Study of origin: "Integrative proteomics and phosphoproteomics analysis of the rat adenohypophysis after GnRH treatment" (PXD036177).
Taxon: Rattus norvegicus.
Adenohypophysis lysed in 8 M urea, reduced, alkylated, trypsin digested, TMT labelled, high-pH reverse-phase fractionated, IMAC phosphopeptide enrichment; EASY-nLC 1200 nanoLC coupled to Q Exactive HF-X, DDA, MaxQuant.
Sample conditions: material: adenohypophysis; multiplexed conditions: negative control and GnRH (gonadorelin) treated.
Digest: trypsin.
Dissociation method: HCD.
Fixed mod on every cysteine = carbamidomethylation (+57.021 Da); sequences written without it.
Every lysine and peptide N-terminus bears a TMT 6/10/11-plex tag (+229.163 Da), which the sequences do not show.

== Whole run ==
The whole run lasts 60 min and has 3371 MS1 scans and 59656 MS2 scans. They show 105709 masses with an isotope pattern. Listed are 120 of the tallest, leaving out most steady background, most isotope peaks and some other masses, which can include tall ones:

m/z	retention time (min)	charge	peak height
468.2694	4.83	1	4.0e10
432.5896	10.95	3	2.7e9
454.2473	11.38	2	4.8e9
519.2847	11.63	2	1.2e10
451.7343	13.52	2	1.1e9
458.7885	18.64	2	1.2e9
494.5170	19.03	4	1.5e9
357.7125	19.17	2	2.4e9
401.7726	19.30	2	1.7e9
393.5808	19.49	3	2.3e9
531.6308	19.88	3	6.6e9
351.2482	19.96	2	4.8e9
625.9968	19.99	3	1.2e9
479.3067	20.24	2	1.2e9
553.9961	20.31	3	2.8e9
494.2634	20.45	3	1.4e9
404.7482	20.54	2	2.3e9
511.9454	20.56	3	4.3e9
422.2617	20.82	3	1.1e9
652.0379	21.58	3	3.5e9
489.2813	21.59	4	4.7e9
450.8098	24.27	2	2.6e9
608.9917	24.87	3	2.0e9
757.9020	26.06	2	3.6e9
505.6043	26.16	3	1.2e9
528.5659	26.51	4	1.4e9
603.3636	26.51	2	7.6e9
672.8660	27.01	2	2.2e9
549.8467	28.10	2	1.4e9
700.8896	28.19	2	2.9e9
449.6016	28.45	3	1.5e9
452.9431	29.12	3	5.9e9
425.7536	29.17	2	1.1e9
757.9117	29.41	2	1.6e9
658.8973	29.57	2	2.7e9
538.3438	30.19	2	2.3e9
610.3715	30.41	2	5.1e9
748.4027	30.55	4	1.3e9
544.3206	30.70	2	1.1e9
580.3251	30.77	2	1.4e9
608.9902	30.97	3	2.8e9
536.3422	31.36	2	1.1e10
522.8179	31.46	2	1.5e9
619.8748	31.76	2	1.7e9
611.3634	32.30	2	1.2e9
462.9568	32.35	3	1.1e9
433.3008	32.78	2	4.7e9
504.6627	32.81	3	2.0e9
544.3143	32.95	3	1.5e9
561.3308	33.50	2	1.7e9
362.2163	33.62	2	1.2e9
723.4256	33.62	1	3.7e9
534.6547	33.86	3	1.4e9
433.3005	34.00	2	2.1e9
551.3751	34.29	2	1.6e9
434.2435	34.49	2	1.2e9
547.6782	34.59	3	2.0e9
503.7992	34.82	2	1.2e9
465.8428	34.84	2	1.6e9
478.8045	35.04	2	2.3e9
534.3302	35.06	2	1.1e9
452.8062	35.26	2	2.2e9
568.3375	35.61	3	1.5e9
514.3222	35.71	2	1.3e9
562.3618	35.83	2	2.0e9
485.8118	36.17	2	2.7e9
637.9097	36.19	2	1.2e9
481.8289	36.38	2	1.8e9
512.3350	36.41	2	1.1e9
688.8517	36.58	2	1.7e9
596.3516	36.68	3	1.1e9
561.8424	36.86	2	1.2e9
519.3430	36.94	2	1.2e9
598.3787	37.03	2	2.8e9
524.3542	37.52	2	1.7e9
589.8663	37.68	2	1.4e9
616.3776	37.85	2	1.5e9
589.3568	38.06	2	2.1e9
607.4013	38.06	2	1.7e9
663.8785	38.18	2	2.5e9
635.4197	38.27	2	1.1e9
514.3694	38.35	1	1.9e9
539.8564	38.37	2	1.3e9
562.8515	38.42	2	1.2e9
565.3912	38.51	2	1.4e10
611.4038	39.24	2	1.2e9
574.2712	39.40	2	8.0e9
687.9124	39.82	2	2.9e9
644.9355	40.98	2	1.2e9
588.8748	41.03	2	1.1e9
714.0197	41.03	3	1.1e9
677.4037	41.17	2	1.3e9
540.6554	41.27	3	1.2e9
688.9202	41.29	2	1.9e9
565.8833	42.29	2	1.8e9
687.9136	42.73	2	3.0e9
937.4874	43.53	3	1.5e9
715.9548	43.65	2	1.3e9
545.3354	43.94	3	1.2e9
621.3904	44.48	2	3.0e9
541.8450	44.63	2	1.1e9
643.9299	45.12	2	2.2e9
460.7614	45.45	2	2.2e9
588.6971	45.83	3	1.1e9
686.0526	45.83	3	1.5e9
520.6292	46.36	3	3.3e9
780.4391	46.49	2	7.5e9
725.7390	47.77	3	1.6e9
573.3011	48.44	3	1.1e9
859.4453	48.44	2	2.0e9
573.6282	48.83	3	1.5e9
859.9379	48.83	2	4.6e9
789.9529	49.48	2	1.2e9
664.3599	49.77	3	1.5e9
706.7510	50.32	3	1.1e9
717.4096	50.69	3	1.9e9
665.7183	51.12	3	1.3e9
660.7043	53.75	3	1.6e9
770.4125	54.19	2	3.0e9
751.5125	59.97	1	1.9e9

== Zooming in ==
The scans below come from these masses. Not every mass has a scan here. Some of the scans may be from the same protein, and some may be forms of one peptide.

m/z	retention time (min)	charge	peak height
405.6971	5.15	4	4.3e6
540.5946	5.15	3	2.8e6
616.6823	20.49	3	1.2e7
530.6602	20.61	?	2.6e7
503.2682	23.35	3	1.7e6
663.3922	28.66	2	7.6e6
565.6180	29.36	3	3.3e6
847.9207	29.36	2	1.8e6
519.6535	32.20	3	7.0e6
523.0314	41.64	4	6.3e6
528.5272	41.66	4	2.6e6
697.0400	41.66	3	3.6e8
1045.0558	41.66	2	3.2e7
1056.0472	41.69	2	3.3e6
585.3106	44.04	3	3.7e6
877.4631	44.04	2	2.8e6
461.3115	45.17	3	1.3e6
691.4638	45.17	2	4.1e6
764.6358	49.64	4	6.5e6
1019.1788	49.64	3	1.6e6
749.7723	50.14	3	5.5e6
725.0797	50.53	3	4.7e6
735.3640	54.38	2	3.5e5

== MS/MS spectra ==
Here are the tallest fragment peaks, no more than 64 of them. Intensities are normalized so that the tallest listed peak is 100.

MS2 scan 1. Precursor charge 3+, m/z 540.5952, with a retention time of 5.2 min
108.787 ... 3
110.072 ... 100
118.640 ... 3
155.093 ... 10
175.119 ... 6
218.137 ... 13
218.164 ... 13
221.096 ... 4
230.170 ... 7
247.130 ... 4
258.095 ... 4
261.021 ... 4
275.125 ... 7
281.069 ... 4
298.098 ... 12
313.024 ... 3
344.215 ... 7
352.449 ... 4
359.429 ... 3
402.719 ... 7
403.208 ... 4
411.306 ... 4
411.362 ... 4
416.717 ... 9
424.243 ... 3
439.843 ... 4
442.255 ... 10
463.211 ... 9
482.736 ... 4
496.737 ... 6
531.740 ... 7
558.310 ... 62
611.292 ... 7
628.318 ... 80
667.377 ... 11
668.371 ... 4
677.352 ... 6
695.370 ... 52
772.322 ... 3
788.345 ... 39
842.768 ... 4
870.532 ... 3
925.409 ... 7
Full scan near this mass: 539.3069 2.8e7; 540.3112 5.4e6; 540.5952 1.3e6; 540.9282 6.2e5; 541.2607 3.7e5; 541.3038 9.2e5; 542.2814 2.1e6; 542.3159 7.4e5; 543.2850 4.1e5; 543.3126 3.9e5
Sequence: NVDHHCPQNNR - 99%
Fragment assignments:
110.07,immonium H
175.12,y1
230.17,tag ion
247.13,int HH-CO
275.13,int HH
298.10,int HC
344.22,b1
403.21,y3
416.72,b5 2+
463.21,y7 2+
496.74,b6 2+
531.74,y8 2+
558.31,b3
611.29,y5-NH3
628.32,y5
667.38,a4
677.35,b4-H2O
695.37,b4
788.35,y6
925.41,y7

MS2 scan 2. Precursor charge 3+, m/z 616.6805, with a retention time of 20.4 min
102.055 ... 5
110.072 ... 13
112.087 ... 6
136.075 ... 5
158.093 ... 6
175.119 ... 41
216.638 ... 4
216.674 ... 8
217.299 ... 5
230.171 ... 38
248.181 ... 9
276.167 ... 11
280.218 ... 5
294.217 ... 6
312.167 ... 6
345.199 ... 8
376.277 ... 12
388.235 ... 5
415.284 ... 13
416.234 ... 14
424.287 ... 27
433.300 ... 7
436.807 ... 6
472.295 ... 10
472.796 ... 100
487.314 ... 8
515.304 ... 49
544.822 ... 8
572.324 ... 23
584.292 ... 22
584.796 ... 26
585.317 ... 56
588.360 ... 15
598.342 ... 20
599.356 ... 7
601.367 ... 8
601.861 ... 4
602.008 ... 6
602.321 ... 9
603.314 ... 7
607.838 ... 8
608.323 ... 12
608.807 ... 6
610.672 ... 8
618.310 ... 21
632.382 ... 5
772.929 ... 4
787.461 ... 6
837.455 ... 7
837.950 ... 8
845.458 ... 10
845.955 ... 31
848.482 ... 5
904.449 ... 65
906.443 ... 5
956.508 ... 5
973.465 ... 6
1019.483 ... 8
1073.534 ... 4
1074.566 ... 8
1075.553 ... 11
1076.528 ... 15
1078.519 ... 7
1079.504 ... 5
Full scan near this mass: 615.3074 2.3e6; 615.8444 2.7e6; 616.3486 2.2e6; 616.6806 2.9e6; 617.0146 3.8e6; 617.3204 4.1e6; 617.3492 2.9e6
Sequence: KLEN(deam)GSITQNER - 99%
Fragment assignments:
102.06,immonium E
112.09,immonium R-NH3
158.09,y1-NH3
175.12,y1
230.17,tag ion
294.22,b1 2+
415.28,b3 2+
472.80,b4 2+
544.82,b6 2+
601.37,b7 2+
610.67,precursor-H2O 3+
772.93,b10 2+
837.46,b11 2+
837.95,b11 2+ isotope
904.45,y8
1019.48,y9

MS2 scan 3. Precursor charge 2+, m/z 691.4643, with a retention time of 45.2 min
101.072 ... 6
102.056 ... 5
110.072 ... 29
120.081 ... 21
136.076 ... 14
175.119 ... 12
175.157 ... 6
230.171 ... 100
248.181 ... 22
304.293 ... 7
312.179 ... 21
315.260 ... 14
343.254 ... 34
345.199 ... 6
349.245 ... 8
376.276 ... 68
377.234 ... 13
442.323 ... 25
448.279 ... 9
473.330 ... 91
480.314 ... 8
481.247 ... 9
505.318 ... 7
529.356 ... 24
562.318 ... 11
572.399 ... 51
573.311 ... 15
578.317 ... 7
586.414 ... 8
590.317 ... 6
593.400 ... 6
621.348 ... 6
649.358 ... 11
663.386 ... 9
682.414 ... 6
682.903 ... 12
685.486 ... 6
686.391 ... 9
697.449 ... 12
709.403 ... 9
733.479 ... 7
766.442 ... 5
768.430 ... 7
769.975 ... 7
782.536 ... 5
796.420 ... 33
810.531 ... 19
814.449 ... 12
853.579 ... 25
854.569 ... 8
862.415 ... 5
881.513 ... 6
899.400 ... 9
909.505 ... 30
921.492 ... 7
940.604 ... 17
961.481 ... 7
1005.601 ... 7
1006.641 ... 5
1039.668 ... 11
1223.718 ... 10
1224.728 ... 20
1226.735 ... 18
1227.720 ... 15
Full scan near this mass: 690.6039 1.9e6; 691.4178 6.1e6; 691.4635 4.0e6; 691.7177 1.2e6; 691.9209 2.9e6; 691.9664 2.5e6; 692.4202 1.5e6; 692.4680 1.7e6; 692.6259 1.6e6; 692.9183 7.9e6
Sequence: LVSPALPVK - 99%
Fragment assignments:
230.17,tag ion
315.26,a1
343.25,b1
376.28,y1
442.32,b2
529.36,b3
572.40,y3
685.49,y4
697.45,b5
782.54,a6
810.53,b6
853.58,y6
940.60,y7
1039.67,y8
Likely interfering peptide: FANSFIPK, charge 2, m/z 691.42; its peaks: b2 448.28, y2 473.33, b3 562.32, y3 586.41, y4 733.48, b5 796.42, b6 909.51, y7 1005.60

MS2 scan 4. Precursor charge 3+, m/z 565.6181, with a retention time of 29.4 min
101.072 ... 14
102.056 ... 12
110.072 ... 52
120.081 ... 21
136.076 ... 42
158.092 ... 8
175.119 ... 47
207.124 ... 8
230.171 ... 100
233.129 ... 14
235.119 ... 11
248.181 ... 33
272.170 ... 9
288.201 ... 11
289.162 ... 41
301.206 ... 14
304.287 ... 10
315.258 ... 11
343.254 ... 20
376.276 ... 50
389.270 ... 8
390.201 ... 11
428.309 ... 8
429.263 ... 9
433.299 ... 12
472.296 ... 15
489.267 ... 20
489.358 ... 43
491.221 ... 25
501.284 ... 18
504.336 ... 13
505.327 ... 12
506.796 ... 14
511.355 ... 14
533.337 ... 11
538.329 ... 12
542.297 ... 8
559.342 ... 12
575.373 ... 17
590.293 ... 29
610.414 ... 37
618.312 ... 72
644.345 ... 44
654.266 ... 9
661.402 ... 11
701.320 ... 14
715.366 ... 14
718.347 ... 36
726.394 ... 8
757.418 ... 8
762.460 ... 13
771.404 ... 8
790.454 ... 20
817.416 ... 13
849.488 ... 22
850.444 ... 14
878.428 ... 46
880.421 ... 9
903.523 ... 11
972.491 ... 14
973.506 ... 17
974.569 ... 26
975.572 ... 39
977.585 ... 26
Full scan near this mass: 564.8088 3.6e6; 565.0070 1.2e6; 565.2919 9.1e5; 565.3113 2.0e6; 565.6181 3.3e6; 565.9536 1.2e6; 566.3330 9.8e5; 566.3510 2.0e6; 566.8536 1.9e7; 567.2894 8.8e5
Sequence: CVEPYVQVSDNR - 99%
Fragment assignments:
101.07,immonium Q
102.06,immonium E
136.08,immonium Y
158.09,y1-NH3
175.12,y1
230.17,tag ion
289.16,y2
390.20,b1
489.27,b2
491.22,y4
590.29,y5
618.31,b3
701.32,y6-NH3
715.37,b4
718.35,y6
817.42,y7
878.43,b5

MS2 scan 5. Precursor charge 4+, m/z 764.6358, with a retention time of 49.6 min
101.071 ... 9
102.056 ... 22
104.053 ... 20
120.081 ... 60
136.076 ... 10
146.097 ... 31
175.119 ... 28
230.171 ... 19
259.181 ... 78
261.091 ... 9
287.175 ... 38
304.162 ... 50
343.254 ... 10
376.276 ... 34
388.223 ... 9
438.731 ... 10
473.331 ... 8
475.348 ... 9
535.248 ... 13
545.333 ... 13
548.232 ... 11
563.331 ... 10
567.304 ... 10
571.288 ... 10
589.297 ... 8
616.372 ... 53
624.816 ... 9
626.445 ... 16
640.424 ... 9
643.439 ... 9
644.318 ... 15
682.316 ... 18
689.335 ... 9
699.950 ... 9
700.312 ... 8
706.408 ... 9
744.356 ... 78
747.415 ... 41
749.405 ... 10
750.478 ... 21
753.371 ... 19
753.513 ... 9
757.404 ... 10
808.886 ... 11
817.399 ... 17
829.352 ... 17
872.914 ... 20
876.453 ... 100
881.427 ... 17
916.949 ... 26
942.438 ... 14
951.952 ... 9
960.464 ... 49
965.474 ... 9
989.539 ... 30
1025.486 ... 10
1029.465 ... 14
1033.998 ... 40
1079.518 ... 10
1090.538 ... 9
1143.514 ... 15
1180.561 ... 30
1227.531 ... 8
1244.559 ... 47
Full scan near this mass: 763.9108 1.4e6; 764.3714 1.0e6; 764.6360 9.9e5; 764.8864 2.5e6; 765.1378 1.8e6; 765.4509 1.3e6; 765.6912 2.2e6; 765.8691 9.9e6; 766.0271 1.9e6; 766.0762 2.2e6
Sequence: LMAAMEIFSAQQQEDIKDEDER - 99%
Fragment assignments:
101.07,immonium Q
102.06,immonium E
104.05,immonium M
120.08,immonium F
175.12,y1
230.17,tag ion
261.09,int ME
304.16,y2
343.25,b1
545.33,b3
548.23,y4
567.30,y7 2+
616.37,b4
624.82,y8 2+
689.34,y9 2+
747.42,b5
753.37,y10 2+
808.89,y11-NH3 2+
817.40,y11 2+
872.91,y12-NH3 2+
876.45,b6
881.43,y12 2+
916.95,y13 2+
951.95,y14-NH3 2+
960.46,y14 2+
989.54,b7
1025.49,y15-NH3 2+
1034.00,y15 2+
1090.54,y16 2+

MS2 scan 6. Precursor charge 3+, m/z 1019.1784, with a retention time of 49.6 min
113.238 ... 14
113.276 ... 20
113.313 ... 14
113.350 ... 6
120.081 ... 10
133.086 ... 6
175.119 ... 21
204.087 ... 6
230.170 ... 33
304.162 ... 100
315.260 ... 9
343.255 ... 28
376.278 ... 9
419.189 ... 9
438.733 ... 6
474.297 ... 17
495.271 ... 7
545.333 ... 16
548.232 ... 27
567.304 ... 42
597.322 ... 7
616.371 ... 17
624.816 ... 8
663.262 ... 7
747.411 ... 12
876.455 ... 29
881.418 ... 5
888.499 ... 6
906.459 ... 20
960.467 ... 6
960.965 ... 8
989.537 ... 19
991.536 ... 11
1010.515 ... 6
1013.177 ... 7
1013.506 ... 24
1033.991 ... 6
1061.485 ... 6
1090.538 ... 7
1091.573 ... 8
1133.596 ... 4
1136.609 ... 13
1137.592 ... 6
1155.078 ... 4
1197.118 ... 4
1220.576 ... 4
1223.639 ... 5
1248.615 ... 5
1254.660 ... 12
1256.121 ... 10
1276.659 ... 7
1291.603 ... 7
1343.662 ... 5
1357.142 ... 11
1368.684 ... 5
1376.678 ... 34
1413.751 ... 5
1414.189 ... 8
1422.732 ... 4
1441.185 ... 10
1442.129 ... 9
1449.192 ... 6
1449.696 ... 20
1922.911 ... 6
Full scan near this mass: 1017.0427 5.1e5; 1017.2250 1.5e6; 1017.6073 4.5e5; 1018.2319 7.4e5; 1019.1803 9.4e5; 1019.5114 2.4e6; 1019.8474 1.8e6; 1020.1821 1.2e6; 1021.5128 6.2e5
The same neutral mass as scan 5, at another charge and at about the same time. Recurring here: that scan's y2, y4, y7 2+, y8 2+, y12 2+, y14 2+, y15 2+ and y16 2+.
Sequence: LMAAMEIFSAQQQEDIKDEDER - 99%
Fragment assignments:
120.08,immonium F
175.12,y1
230.17,tag ion
304.16,y2
315.26,a1
343.26,b1
419.19,y3
474.30,b2
545.33,b3
548.23,y4
567.30,y7 2+
616.37,b4
624.82,y8 2+
663.26,y5
747.41,b5
876.46,b6
881.42,y12 2+
960.47,y14 2+
960.97,y14 2+ isotope
989.54,b7
1013.18,precursor-H2O 3+
1013.51,precursor-NH3 3+
1033.99,y15 2+
1090.54,y16 2+
1133.60,y7
1136.61,b8
1155.08,y17 2+
1197.12,b17 2+
1220.58,y18 2+
1223.64,b9
1248.62,y8
1254.66,b18 2+
1256.12,y19 2+
1276.66,b10-H2O
1291.60,y20 2+
1357.14,y21 2+
1376.68,b20 2+
1422.73,b11
1441.19,b21 2+
1922.91,b15

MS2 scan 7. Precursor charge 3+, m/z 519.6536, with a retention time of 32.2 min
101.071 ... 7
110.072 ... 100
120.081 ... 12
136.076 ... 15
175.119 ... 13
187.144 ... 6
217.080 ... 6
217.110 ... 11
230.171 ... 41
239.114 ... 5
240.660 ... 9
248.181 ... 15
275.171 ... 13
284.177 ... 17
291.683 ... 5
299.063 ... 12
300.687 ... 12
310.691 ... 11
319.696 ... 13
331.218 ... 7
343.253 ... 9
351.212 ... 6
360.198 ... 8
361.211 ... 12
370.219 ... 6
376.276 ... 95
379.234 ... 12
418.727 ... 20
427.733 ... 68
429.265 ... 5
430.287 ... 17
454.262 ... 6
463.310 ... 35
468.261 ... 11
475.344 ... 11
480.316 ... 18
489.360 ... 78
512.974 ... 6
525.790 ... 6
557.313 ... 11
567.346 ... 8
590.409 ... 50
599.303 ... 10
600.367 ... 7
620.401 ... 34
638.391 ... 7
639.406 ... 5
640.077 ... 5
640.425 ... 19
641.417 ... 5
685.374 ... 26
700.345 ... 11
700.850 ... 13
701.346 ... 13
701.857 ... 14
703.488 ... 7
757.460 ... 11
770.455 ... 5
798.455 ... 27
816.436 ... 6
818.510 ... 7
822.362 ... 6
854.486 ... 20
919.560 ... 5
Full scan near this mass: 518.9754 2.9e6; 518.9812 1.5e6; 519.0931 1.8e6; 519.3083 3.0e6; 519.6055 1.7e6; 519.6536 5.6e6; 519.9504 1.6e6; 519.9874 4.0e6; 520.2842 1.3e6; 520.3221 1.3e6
Sequence: IHSATDLTLK - 99%
Fragment assignments:
110.07,immonium H
217.08,int TD
230.17,tag ion
240.66,b2 2+
275.17,b3-H2O 2+
284.18,b3 2+
310.69,b4-H2O 2+
319.70,b4 2+
343.25,b1
361.21,b5-H2O 2+
370.22,b5 2+
376.28,y1
418.73,b6-H2O 2+
427.73,b6 2+
480.32,b2
489.36,y2
525.79,b8-H2O 2+
567.35,b3
590.41,y3
703.49,y4
919.56,y6
Likely interfering peptide: TPEQLHMLK, charge 3, m/z 518.98; its peaks: b3 557.31, y3 620.40, b4 685.37, y4 757.46, b5 798.46

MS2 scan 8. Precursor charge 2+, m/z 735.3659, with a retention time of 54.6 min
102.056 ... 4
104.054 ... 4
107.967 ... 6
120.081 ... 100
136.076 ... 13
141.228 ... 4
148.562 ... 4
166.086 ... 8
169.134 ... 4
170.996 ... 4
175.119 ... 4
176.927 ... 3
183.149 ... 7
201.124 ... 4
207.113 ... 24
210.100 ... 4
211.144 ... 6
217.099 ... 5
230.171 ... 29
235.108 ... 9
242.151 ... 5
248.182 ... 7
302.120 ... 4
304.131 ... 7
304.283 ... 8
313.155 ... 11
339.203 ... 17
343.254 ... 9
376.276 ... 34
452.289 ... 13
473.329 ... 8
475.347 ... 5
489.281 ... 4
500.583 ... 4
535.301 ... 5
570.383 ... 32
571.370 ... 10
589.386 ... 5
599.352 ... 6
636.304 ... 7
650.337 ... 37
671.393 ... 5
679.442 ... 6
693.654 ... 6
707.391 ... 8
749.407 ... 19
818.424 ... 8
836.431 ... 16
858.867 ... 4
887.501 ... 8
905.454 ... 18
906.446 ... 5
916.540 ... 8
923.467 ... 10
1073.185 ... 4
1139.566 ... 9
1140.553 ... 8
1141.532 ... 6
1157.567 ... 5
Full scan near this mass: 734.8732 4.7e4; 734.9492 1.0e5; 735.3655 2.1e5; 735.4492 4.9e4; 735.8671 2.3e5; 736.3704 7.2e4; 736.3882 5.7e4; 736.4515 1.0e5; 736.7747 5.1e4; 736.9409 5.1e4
Sequence: AAYDVSSFSFF - 99%
Fragment assignments:
120.08,immonium F
136.08,immonium Y
166.09,y1
207.11,int AY-CO
230.17,tag ion
235.11,int AY
313.16,y2
535.30,b3
650.34,b4
749.41,b5
818.42,b6-H2O
836.43,b6
905.45,b7-H2O
923.47,b7
1139.57,b9-H2O
1157.57,b9

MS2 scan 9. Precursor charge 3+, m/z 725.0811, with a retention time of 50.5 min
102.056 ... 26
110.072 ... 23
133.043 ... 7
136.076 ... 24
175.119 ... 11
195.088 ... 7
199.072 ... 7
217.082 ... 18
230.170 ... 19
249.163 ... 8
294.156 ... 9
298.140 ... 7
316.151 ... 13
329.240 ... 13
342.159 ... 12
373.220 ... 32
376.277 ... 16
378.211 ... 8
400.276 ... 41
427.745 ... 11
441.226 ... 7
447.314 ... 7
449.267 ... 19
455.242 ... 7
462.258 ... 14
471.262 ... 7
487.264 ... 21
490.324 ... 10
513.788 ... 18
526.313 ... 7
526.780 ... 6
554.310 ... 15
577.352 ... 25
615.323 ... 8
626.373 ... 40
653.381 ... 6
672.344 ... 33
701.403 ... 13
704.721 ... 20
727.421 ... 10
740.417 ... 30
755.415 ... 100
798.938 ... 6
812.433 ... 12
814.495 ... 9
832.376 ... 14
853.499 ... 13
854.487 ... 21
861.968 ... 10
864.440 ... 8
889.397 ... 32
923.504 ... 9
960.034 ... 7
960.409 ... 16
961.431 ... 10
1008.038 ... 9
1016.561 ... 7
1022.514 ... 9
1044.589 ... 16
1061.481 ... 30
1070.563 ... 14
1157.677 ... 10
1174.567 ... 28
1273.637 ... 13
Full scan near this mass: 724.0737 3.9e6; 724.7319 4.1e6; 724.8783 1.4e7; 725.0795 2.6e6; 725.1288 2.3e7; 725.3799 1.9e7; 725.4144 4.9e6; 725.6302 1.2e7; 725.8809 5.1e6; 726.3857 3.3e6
Sequence: ELTQLTELYLYSNK - 99%
Fragment assignments:
102.06,immonium E
136.08,immonium Y
230.17,tag ion
376.28,y1
490.32,y2
577.35,y3
701.40,b4
740.42,y4
814.50,b5
853.50,y5
1016.56,y6
1044.59,b7
1157.68,b8
Likely interfering peptide: VAPEEVSEVIFGHVLTAGCGQNPTR, charge 4, m/z 724.88; its peaks: y1 175.12, y3 373.22, b2 400.28, y4 487.26, y5 615.32, b4 626.37, y6 672.34, b5 755.42, y7 832.38, b6 854.49, y8 889.40, y10 1061.48, b8 1070.56, y11 1174.57, y12 1273.64

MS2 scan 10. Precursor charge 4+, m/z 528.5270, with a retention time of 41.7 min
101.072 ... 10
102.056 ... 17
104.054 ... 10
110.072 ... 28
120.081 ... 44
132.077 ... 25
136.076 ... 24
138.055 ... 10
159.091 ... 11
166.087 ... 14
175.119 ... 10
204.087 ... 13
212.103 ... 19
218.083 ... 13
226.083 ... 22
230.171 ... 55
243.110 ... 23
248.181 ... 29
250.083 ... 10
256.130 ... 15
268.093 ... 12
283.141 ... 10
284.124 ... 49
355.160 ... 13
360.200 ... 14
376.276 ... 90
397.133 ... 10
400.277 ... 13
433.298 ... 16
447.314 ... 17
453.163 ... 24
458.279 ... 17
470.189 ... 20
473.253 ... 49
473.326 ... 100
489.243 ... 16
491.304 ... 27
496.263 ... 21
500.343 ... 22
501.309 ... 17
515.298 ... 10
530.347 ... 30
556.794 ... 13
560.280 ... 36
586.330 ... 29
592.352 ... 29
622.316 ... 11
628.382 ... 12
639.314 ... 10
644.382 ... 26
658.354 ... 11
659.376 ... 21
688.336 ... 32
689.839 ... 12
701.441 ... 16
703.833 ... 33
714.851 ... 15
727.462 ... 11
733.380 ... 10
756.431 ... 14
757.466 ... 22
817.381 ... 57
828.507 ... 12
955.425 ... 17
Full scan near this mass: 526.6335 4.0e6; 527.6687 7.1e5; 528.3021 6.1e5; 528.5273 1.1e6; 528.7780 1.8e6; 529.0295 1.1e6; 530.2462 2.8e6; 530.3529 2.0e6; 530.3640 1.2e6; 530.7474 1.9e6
Sequence: QDLPNAMNAAEITDK with a sodium ion in place of a proton (+21.982 Da) (unlocalised) - 90%
Fragment assignments:
101.07,immonium Q
104.05,immonium M
230.17,tag ion
376.28,y1
473.25,b2
491.30,y2
556.79,y8 2+
592.35,y3
622.32,y9 2+
714.85,y11 2+

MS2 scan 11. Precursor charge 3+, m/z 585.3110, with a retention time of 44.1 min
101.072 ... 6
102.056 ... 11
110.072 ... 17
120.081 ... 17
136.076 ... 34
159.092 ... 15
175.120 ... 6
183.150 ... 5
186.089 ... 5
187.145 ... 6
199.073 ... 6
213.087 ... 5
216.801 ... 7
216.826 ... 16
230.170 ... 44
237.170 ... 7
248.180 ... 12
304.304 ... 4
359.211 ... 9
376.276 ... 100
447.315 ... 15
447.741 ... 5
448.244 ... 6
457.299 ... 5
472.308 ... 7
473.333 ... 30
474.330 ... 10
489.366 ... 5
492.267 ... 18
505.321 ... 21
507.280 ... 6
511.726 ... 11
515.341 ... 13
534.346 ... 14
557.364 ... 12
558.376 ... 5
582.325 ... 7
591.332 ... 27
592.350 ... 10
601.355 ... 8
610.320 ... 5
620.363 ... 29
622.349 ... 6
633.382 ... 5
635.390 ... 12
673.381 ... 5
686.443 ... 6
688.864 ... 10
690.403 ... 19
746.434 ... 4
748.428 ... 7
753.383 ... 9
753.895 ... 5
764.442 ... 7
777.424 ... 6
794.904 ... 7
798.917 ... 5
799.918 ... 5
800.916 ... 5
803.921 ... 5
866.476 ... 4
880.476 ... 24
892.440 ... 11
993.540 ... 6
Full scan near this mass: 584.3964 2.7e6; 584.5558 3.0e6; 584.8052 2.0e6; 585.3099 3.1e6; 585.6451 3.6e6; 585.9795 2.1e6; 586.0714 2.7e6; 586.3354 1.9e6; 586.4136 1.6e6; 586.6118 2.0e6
Sequence: FN(deam)VWDTAGQEK - 98%
Fragment assignments:
101.07,immonium Q
102.06,immonium E
120.08,immonium F
159.09,immonium W
230.17,tag ion
376.28,y1
492.27,b2
505.32,y2
591.33,b3
633.38,y3
673.38,y4-NH3
690.40,y4
777.42,b4
892.44,b5

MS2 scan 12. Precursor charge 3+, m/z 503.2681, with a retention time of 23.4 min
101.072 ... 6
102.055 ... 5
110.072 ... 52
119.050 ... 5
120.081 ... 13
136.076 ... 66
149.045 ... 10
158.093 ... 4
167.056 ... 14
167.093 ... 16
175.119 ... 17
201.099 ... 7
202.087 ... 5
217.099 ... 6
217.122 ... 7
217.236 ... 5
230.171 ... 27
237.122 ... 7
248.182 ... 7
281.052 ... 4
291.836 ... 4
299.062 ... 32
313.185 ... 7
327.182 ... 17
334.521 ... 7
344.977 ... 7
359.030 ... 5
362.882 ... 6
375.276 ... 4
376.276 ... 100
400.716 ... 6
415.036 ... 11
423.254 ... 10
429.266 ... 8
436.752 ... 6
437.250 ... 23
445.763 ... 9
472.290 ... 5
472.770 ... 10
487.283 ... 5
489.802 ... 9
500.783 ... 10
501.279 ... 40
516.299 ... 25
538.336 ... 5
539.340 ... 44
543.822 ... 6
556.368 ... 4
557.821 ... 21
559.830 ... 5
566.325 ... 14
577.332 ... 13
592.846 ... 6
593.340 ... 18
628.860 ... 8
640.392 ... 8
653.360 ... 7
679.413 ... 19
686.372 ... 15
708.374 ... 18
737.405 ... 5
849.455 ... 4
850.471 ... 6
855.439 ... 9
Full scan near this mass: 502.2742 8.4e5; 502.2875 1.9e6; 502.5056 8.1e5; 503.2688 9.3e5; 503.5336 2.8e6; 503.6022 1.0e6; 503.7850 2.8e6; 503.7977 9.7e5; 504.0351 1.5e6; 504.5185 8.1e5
Sequence: no peptide assigned

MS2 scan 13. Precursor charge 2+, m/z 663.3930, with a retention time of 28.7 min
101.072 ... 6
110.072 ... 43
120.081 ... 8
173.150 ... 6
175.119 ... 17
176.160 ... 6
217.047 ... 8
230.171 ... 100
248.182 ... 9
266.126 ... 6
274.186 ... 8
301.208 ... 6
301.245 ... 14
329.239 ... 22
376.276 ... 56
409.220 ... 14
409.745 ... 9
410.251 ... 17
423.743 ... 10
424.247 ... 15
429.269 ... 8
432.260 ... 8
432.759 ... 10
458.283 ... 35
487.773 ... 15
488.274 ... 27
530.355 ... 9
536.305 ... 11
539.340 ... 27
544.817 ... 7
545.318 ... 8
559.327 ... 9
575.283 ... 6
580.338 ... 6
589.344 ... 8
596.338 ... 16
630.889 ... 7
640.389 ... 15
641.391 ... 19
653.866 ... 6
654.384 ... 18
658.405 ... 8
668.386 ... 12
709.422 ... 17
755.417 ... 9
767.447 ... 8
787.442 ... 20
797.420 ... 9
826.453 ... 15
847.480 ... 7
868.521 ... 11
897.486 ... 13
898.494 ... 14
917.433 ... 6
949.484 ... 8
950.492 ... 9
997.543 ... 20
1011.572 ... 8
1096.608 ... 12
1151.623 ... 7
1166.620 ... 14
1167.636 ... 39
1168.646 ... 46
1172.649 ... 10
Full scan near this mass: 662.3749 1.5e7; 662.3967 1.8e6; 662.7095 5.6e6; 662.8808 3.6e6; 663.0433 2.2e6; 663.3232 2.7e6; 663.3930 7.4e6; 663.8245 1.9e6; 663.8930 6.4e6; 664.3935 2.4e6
Sequence: VETVEYK - 99%
Fragment assignments:
230.17,tag ion
301.25,a1
329.24,b1
376.28,y1
458.28,b2
539.34,y2
559.33,b3
640.39,b4-H2O
654.38,precursor-H2O 2+
658.41,b4
668.39,y3
767.45,y4
787.44,b5
997.54,y6

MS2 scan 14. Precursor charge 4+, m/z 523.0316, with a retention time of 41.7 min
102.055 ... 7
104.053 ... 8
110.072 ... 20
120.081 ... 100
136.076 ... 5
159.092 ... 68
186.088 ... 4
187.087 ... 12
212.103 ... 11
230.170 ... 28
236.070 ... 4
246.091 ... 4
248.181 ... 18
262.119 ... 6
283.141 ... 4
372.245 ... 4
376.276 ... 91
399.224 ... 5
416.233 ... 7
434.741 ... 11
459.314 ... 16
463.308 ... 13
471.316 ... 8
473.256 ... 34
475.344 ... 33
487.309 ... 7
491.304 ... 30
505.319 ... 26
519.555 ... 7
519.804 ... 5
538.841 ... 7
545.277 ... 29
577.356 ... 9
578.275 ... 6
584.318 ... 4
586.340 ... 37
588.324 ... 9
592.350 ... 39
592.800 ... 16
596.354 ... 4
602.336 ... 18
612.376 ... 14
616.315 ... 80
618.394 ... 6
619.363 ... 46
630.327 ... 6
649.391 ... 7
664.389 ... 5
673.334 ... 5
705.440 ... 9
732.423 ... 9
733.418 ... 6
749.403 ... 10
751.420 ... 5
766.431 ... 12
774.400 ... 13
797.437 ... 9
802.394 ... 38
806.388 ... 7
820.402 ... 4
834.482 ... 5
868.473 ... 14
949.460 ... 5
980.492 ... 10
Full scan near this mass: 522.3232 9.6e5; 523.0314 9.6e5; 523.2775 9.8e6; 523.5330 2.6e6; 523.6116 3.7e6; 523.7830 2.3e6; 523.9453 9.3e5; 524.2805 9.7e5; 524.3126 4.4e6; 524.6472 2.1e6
Relative to scan 10, the neutral mass is about 21.98 Da lighter. Shared peaks include scan 10's b2, y1, y2 and y3.
Sequence: QDLPNAMNAAEITDK - 99%
Fragment assignments:
102.06,immonium E
104.05,immonium M
230.17,tag ion
283.14,int PNA
376.28,y1
473.26,b2
491.30,y2
586.34,b3
592.35,y3
705.44,y4
797.44,b5
834.48,y5
868.47,b6

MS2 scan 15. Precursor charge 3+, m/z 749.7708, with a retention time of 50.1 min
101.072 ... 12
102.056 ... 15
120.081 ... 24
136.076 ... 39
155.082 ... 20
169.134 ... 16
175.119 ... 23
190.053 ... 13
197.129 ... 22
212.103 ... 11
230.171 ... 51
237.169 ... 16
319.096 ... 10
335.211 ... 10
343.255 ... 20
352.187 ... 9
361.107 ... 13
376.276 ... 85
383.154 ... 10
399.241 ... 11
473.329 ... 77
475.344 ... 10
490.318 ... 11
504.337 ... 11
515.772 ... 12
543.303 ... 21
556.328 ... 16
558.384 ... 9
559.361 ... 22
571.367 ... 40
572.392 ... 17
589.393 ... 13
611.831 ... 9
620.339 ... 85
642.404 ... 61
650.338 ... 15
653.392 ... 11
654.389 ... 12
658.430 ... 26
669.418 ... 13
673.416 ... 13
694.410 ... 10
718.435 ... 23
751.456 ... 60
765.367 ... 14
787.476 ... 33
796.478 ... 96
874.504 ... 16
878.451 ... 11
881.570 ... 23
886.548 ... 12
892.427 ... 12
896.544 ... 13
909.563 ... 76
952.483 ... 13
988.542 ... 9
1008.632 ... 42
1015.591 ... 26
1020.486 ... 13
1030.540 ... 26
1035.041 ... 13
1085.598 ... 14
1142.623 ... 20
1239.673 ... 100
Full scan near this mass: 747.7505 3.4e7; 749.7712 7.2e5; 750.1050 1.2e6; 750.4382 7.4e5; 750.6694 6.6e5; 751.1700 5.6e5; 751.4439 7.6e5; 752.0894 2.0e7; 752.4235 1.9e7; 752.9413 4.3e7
Sequence: LLDAPGIVPGPNSEVGTILR - 99%
Fragment assignments:
102.06,immonium E
155.08,int PG
169.13,int VP-CO
175.12,y1
197.13,int VP
212.10,int PN
230.17,tag ion
343.26,b1
543.30,y10 2+
559.36,y5
571.37,b3
611.83,y12-NH3 2+
620.34,y12 2+
642.40,b4
658.43,y6
787.48,y7
796.48,b6
874.50,y8
881.57,a7
909.56,b7
988.54,y9
1008.63,b8
1085.60,y10
1142.62,y11
1239.67,y12

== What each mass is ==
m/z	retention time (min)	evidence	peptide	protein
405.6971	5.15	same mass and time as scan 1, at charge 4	NVDHHCPQNNR	Gnl3l
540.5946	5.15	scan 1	NVDHHCPQNNR	Gnl3l
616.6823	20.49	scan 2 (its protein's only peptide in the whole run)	KLEN(deam)GSITQNER	Itpr2 (rests on one peptide)
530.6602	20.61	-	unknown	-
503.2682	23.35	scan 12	unknown	-
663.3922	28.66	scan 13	VETVEYK	Arf1 (or a close relative)
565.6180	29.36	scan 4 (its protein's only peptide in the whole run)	CVEPYVQVSDNR	Efemp2 (rests on one peptide)
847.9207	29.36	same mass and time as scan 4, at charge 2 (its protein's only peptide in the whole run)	CVEPYVQVSDNR	Efemp2 (rests on one peptide)
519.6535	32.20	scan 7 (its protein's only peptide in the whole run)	IHSATDLTLK	Hspa12b (rests on one peptide)
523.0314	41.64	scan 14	QDLPNAMNAAEITDK	Arf1 (or a close relative)
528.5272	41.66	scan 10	QDLPNAMNAAEITDK with a sodium ion in place of a proton (+21.982 Da); the site is not settled	Arf1 (or a close relative)
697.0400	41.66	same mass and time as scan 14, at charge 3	QDLPNAMNAAEITDK	Arf1 (or a close relative)
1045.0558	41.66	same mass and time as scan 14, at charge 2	QDLPNAMNAAEITDK	Arf1 (or a close relative)
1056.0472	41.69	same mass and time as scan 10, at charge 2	QDLPNAMNAAEITDK + a sodium ion in place of a proton (+21.982 Da) (site open)	Arf1 (or a close relative)
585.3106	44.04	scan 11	FN(deam)VWDTAGQEK	Ran (or a close relative)
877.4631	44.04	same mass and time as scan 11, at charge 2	FN(deam)VWDTAGQEK	Ran (or a close relative)
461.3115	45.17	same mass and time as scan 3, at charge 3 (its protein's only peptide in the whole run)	LVSPALPVK	Cdcp1 (rests on one peptide)
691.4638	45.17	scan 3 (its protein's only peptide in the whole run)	LVSPALPVK	Cdcp1 (rests on one peptide)
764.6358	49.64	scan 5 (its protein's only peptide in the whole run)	LMAAMEIFSAQQQEDIKDEDER	Faf1 (rests on one peptide)
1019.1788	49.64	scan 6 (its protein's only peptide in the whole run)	LMAAMEIFSAQQQEDIKDEDER	Faf1 (rests on one peptide)
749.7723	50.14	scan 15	LLDAPGIVPGPNSEVGTILR	Gnl3l
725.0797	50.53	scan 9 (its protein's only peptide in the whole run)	ELTQLTELYLYSNK	Shoc2 (rests on one peptide)
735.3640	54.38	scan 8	AAYDVSSFSFF	Ykt6

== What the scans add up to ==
- Scans 1 and 15: 2 peptides of G protein nucleolar 3 like (Gnl3l, D3ZMZ9). These scans cover residues 352-371 and 555-565 of its 634 residues.
- Scans 10, 13 and 14: 2 peptides of ADP-ribosylation factor 1 (Arf1, P84079). These scans cover residues 53-59 and 128-142 of its 181 residues. Each could also come from a close relative.